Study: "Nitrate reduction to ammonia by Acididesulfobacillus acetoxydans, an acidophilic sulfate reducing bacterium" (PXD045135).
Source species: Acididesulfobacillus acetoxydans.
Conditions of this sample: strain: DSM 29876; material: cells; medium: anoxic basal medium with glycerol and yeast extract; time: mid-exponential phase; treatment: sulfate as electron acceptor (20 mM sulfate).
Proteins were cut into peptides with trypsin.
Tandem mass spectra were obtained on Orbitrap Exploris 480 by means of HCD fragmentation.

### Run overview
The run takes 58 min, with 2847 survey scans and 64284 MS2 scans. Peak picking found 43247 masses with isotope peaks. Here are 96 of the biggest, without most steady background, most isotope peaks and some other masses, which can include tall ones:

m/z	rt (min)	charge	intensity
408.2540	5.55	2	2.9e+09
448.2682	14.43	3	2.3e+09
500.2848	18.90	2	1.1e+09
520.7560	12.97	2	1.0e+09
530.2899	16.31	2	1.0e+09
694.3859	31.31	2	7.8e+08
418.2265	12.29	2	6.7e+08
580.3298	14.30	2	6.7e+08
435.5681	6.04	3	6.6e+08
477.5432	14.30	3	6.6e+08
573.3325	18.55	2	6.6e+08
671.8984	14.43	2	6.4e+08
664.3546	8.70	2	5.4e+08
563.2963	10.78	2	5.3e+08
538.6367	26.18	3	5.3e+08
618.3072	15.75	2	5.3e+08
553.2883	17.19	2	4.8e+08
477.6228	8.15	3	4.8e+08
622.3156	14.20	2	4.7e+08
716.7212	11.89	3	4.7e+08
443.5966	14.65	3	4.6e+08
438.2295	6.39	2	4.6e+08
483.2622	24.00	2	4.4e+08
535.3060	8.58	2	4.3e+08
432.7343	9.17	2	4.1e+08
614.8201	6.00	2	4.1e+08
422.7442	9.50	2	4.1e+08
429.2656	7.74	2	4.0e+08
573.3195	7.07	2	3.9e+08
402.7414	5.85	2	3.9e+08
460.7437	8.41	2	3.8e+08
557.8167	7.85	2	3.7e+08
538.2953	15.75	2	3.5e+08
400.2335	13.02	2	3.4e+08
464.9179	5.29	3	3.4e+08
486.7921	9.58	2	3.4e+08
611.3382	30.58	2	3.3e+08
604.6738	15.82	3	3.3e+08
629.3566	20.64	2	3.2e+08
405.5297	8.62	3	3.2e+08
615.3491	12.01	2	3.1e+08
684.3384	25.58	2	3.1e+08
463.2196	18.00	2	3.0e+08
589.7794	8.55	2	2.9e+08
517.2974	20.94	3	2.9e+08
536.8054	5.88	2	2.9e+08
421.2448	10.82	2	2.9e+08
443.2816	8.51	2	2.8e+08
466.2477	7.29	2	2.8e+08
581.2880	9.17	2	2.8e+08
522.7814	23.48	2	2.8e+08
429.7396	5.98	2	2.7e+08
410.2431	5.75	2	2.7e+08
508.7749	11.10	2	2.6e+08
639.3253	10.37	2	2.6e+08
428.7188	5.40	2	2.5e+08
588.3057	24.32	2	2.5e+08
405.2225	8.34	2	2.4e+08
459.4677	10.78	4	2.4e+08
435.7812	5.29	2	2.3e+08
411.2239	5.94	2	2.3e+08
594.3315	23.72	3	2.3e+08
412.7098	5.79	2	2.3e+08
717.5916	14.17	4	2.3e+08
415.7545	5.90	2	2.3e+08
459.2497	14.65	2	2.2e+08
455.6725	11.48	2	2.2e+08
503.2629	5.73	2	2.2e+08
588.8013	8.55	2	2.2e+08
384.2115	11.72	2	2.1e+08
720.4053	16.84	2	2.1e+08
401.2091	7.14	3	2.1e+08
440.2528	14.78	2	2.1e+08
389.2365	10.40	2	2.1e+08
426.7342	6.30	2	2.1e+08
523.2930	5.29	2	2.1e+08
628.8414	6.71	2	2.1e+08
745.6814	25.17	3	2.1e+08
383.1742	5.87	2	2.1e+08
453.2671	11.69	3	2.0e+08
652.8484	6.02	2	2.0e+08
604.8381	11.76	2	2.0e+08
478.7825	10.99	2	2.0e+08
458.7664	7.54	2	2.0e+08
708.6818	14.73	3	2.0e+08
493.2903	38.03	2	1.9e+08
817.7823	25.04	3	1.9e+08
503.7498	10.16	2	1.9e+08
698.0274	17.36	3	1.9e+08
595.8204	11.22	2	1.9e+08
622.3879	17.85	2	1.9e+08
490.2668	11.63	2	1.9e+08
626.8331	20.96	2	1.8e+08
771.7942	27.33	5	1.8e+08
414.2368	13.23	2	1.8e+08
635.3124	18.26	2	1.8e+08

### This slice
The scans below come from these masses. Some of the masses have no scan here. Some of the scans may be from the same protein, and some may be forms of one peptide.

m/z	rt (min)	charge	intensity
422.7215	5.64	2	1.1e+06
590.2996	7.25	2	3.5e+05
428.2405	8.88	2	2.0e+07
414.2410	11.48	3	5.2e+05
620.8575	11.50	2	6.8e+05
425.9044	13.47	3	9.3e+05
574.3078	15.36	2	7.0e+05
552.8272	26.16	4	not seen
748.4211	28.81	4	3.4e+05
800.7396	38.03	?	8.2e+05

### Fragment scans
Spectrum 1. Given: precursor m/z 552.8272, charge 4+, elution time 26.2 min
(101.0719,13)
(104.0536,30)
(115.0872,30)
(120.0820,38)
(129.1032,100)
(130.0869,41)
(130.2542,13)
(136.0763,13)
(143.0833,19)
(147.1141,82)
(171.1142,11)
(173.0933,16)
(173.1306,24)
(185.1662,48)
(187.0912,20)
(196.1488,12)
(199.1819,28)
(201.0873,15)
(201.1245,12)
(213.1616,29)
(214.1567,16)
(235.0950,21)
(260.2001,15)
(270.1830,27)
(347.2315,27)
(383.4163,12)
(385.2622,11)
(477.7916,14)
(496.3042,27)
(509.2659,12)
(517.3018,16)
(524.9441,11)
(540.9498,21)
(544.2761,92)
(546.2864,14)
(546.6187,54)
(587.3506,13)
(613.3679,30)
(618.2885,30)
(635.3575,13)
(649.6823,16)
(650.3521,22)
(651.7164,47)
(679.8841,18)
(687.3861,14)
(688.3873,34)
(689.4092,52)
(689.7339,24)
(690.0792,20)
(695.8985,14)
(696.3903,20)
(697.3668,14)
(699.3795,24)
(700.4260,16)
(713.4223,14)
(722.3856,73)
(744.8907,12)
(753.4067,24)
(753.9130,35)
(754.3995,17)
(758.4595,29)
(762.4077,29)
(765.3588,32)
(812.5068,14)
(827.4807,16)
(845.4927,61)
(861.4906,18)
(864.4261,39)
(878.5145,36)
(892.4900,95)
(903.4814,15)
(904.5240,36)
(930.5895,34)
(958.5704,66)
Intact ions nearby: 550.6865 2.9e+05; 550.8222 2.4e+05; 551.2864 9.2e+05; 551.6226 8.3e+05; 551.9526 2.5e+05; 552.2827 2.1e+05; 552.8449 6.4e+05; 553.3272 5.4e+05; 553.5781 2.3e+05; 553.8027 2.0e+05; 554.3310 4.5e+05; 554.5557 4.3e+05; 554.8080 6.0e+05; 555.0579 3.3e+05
Best match: AALDEAKLNKSLAAAKLDIPR (prob. 0.90)
Protein: RNA polymerase sigma factor 54 interaction domain protein (DEACI_0791, A0A8S0X6T4)
Fragment annotation: 689.4092 y19+++ | 651.7164 y18+++ | 115.0872 a2+ | 613.3679 y5+ | 699.3795 b7+ | 143.0833 b2+ | 812.5068 y7+ | 477.7916 y9++ | 385.2622 y3+

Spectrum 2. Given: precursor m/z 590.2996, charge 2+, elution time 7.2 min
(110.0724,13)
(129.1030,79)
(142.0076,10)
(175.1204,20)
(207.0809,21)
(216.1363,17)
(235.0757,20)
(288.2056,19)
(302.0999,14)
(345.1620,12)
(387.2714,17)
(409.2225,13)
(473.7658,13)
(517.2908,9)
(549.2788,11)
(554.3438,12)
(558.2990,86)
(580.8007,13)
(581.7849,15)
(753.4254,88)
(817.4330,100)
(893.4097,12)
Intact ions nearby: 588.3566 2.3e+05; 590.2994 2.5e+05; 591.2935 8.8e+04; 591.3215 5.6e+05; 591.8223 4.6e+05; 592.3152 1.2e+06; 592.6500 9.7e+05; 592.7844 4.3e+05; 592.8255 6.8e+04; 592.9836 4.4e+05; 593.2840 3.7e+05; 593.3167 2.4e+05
Best match: M(ox)SKPAM(ox)DVLR (prob. 0.99)
Protein: RNA polymerase sigma factor 54 interaction domain protein (DEACI_0791, A0A8S0X6T4)
Fragment annotation: 817.4330 y7+ | 558.2990 p-CH4SO++ | 207.0809 a2+ | 175.1204 y1+ | 235.0757 b2+ | 288.2056 y2+ | 387.2714 y3+ | 581.7849 p-NH3++ | 409.2225 y7++ | 345.1620 b3-H2O+

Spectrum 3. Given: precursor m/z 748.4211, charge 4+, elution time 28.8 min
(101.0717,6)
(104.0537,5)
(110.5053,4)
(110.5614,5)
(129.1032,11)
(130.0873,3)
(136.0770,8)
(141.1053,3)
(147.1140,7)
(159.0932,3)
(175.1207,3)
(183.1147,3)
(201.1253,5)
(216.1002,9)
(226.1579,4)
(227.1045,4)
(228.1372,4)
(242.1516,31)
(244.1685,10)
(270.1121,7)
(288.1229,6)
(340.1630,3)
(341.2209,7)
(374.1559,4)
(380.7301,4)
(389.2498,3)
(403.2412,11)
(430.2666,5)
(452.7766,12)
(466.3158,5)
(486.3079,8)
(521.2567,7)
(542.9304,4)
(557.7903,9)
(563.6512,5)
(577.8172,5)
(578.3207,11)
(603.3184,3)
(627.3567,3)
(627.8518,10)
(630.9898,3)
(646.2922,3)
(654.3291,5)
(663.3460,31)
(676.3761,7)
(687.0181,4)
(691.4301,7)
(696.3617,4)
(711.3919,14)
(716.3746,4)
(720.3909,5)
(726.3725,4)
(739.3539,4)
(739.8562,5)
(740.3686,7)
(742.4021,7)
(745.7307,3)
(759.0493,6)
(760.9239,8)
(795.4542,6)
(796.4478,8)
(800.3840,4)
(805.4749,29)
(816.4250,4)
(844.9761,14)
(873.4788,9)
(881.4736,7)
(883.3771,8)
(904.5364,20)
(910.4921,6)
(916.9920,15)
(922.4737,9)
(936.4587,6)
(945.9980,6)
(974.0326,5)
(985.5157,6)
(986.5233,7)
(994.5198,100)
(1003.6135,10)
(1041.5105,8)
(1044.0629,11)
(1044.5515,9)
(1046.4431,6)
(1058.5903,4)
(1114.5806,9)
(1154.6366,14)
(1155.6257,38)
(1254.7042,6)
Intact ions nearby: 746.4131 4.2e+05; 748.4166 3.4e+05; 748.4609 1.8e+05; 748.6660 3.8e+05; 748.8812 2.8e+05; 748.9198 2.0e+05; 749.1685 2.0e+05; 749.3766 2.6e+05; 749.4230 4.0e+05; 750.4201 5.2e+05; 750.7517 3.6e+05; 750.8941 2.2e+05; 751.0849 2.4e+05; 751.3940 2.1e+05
Best match: RPVLPGANVVPEGDELKRGDFLLGQGTR (prob. 0.90)
Protein: Molybdopterin molybdenumtransferase (DEACI_0233, A0A8S0X148)
Fragment annotation: 994.5198 y18++ | 663.3460 y18+++ | 805.4749 b8+ | 904.5364 b9+ | 452.7766 b9++ | 1044.0629 y19++ | 403.2412 b8++ | 1003.6135 b10+ | 691.4301 b7+ | 881.4736 y16++ | 795.4542 y14++ | 985.5157 y18-H2O++ | 101.0717 imm(Q) | 945.9980 y17++ | 466.3158 b4+ | 696.3617 y19+++ | 175.1207 y1+ | 630.9898 y17+++ | 340.1630 internal-PGAN

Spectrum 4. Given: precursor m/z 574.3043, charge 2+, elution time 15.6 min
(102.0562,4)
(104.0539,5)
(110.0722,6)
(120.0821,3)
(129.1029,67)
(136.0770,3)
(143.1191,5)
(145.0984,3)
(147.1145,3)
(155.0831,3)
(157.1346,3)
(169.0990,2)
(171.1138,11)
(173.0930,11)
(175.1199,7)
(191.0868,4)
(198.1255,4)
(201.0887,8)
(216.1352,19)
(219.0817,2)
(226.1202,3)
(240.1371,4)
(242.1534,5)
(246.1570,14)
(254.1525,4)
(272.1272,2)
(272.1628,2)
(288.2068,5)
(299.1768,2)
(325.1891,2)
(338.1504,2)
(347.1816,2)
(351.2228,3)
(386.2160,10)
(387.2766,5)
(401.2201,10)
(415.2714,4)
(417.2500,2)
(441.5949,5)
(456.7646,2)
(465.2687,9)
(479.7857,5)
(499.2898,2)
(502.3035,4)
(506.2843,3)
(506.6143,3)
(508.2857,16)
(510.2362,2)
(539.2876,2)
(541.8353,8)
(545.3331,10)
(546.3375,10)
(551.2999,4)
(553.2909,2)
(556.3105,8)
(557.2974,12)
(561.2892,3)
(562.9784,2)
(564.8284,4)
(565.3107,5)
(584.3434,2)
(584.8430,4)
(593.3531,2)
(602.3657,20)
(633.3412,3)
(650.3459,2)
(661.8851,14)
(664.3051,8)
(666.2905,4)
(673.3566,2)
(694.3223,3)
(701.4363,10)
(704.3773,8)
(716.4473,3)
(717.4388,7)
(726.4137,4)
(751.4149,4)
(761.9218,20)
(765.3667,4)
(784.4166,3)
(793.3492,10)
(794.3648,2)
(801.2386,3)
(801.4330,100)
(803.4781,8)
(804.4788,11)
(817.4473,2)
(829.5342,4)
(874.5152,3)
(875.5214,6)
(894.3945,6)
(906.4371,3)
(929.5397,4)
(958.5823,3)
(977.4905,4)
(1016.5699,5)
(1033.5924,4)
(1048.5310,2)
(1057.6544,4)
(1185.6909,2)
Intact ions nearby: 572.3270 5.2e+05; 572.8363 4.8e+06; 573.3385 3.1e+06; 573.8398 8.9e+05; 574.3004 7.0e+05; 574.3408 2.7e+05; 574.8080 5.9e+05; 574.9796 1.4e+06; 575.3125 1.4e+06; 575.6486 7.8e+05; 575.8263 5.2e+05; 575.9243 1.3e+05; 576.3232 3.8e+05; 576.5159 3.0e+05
Compared with scan 2, the neutral mass is about 31.99 Da lighter. Recurring here: that scan's y1+, y2+ and y3+.
Best match: MSKPAMDVLR (prob. 0.99)
Protein: RNA polymerase sigma factor 54 interaction domain protein (DEACI_0791, A0A8S0X6T4)
Fragment annotation: 801.4330 y7+ | 401.2201 y7++ | 465.2687 y8++ | 704.3773 y6+ | 175.1199 y1+ | 387.2766 y3+ | 565.3107 p-H2O++ | 288.2068 y2+ | 1016.5699 y9+ | 104.0539 imm(M) | 929.5397 y8+ | 502.3035 y4+ | 191.0868 a2+ | 784.4166 y7-NH3+ | 633.3412 y5+ | 347.1816 b3+ | 456.7646 y8-NH3++ | 219.0817 b2+
Likely interfering peptide: AEAEHQVEKVGKELR/3 at m/z 574.98, with 201.0887 b2+ | 272.1272 b3+ | 417.2500 y3+ | 602.3657 y5+ | 666.2905 b6+ | 701.4363 y6+ | 829.5342 y7+ | 958.5823 y8+

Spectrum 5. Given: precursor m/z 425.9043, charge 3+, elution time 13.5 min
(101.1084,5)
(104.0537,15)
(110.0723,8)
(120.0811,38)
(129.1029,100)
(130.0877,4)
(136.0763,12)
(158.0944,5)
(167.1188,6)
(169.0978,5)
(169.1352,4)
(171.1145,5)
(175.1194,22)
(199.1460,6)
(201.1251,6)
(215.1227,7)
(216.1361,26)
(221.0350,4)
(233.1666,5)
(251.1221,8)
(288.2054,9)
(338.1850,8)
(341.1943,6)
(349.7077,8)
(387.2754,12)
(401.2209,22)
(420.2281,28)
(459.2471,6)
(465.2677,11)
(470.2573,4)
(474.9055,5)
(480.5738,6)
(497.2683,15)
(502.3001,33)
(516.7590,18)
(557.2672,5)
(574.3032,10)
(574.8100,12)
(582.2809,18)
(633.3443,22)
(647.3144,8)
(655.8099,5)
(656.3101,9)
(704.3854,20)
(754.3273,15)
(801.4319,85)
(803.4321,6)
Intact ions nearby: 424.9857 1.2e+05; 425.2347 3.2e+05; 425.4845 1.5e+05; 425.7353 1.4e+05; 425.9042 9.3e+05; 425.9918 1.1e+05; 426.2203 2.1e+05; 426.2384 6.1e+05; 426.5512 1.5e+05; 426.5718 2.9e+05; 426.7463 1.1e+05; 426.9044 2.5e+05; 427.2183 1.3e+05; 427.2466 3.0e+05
Relative to scan 4, this peptide measures about 128.10 Da heavier. The peaks in common include scan 4's y2+, y3+, y4+, y5+, y6+, y7+, y7++ and y8++.
Best match: KMSKPAMDVLR (prob. 0.99)
Protein: RNA polymerase sigma factor 54 interaction domain protein (DEACI_0791, A0A8S0X6T4)
Fragment annotation: 801.4319 y7+ | 502.3001 y4+ | 420.2281 p-NH3+++ | 216.1361 internal-SK | 401.2209 y7++ | 633.3443 y5+ | 175.1194 y1+ | 704.3854 y6+ | 104.0537 imm(M) | 387.2754 y3+ | 574.8100 y10++ iso1 | 465.2677 y8++ | 574.3032 y10++ | 288.2054 y2+ | 158.0944 y1-NH3+ | 169.0978 internal-PA | 101.1084 a1+

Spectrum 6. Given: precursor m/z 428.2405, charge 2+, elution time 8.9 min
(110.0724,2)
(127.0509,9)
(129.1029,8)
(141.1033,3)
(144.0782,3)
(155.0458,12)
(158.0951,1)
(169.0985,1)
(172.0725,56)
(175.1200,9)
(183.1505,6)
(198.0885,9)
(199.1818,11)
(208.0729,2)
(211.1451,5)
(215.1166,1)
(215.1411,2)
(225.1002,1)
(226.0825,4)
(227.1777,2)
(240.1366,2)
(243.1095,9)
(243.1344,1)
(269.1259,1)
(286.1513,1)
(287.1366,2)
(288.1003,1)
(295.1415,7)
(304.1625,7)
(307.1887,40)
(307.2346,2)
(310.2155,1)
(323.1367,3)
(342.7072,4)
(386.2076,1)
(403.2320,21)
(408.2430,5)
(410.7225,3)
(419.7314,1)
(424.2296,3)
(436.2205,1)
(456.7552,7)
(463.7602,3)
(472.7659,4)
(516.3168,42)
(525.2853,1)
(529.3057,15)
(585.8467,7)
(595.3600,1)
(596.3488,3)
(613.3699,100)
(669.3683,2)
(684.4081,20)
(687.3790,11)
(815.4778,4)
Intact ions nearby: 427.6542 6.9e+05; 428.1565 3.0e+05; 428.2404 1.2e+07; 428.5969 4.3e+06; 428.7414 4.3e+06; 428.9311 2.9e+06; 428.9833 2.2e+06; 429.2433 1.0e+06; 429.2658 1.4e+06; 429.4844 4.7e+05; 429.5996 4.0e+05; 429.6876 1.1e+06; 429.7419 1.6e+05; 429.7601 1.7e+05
Best match: GNAPLVER (prob. 0.99)
Protein: 3-keto-5-aminohexanoate cleavage enzyme (DEACI_2076, A0A8S0X569)
Fragment annotation: 613.3699 y5+ | 172.0725 b2+ | 516.3168 y4+ | 307.1887 y5++ | 403.2320 y3+ | 684.4081 y6+ | 155.0458 b2-NH3+ | 175.1200 y1+ | 243.1095 b3+ | 304.1625 y2+ | 183.1505 internal-PL-CO | 211.1451 internal-PL | 226.0825 b3-NH3+ | 342.7072 y6++ | 144.0782 a2+ | 323.1367 b4-NH3+ | 141.1033 internal-AP-CO | 596.3488 y5-NH3+ | 287.1366 y2-NH3+ | 595.3600 y5-H2O+ | 386.2076 y3-NH3+ | 310.2155 internal-PLV | 225.1002 b3-H2O+ | 169.0985 internal-AP | 215.1166 a3+ | 436.2205 b5-NH3+ | 158.0951 y1-NH3+ | 419.7314 p-NH3++ | 286.1513 y2-H2O+

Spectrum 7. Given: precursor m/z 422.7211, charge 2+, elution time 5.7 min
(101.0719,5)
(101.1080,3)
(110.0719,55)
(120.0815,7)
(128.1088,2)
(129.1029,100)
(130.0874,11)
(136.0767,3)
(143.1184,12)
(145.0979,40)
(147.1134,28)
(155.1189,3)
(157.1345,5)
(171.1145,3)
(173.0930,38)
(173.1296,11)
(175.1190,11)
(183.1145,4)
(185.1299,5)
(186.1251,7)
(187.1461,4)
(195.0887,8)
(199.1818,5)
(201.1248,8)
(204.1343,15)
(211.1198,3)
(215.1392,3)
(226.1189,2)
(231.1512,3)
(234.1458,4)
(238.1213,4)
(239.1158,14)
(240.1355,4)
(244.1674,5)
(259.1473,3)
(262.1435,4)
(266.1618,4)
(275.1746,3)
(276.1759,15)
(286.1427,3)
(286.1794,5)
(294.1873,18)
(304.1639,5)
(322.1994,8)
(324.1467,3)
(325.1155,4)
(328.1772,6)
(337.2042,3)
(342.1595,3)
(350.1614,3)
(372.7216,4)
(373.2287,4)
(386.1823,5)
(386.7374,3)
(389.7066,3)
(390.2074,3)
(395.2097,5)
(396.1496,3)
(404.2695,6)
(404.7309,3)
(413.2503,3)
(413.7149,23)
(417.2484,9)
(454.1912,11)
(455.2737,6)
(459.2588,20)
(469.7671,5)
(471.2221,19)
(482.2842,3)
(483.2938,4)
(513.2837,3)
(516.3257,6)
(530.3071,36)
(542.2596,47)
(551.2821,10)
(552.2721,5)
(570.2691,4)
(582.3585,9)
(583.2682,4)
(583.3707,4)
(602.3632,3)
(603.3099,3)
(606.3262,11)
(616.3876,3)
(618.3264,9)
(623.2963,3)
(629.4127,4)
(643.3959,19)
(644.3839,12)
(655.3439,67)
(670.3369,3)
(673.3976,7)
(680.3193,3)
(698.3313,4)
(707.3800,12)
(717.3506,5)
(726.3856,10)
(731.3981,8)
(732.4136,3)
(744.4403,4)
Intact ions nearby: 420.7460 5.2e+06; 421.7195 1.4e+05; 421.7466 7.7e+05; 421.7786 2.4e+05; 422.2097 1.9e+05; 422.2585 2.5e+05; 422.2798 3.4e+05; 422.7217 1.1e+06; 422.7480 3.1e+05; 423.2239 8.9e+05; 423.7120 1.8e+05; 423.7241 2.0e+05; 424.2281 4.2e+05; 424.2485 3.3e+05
Best match: HTFPSAGK (prob. 0.99)
Protein: RNA polymerase sigma factor 54 interaction domain protein (DEACI_0791, A0A8S0X6T4)
Fragment annotation: 129.1029 y1-H2O+ | 110.0719 imm(H) | 173.0930 y4-NH3++ | 147.1134 y1+ | 413.7149 p-H2O++ | 459.2588 y5+ | 204.1343 y2+ | 239.1158 b2+ | 707.3800 y7+ | 130.0874 y1-NH3+ | 606.3262 y6+ | 186.1251 y2-H2O+ | 120.0815 imm(F) | 386.1823 b3+ | 698.3313 b7+ | 570.2691 b5+ | 623.2963 b6-H2O+ | 101.1080 imm(K) | 680.3193 b7-H2O+ | 670.3369 a7+ | 275.1746 y3+ | 211.1198 a2+

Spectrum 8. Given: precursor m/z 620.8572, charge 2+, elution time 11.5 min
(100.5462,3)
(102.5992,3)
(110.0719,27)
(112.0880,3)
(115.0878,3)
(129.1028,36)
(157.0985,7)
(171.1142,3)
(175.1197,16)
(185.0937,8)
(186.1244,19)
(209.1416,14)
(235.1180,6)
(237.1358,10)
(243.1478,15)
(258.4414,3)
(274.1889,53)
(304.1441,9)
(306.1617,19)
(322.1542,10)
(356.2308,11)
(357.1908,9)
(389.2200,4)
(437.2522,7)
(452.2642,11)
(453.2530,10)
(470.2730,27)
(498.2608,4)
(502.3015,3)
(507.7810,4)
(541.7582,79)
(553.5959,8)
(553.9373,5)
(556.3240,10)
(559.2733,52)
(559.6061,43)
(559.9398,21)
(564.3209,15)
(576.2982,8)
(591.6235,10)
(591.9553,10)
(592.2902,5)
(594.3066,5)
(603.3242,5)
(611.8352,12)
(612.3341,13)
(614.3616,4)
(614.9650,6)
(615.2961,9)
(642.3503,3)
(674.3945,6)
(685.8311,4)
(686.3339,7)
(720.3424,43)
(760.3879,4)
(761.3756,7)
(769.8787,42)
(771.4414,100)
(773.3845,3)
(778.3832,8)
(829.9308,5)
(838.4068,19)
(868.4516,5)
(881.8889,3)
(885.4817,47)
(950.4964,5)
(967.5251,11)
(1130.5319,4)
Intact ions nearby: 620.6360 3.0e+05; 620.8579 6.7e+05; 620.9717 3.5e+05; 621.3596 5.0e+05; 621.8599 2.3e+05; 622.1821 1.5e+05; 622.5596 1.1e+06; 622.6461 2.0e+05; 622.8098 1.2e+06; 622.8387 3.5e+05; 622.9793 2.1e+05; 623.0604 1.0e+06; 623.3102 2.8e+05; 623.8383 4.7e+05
Best match: IGGKNPTAIDVR (prob. 0.99)
Protein: RNA polymerase sigma factor 54 interaction domain protein (DEACI_0791, A0A8S0X6T4)
Fragment annotation: 771.4414 y7+ | 274.1889 y2+ | 885.4817 y8+ | 470.2730 b5+ | 175.1197 y1+ | 243.1478 internal-GGK | 564.3209 y11++ | 452.2642 b5-H2O+ | 356.2308 b4+ | 967.5251 b10+ | 453.2530 b5-NH3+ | 357.1908 internal-GGKN | 674.3945 y6+ | 868.4516 y8-NH3+ | 950.4964 b10-NH3+ | 498.2608 internal-PTAID | 389.2200 y3+ | 112.0880 imm(R-NH3) | 171.1142 b2+ | 502.3015 y4+

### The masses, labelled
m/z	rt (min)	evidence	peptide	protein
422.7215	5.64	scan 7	HTFPSAGK	RNA polymerase sigma factor 54 interaction domain protein (A0A8S0X6T4)
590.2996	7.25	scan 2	M(ox)SKPAM(ox)DVLR	RNA polymerase sigma factor 54 interaction domain protein (A0A8S0X6T4)
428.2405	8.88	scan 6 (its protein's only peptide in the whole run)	GNAPLVER	3-keto-5-aminohexanoate cleavage enzyme (A0A8S0X569) (rests on one peptide)
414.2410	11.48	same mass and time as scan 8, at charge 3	IGGKNPTAIDVR	RNA polymerase sigma factor 54 interaction domain protein (A0A8S0X6T4)
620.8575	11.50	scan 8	IGGKNPTAIDVR	RNA polymerase sigma factor 54 interaction domain protein (A0A8S0X6T4)
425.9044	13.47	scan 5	KMSKPAMDVLR	RNA polymerase sigma factor 54 interaction domain protein (A0A8S0X6T4)
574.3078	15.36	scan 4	MSKPAMDVLR	RNA polymerase sigma factor 54 interaction domain protein (A0A8S0X6T4)
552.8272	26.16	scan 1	AALDEAKLNKSLAAAKLDIPR	RNA polymerase sigma factor 54 interaction domain protein (A0A8S0X6T4)
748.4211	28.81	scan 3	RPVLPGANVVPEGDELKRGDFLLGQGTR	Molybdopterin molybdenumtransferase (A0A8S0X148)
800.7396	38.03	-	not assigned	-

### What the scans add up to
- Scans 1, 2, 4, 5, 7 and 8: 5 peptides of RNA polymerase sigma factor 54 interaction domain protein (DEACI_0791, A0A8S0X6T4). These scans cover residues 81-88, 278-289, 352-362 and 428-448 of its 461 residues.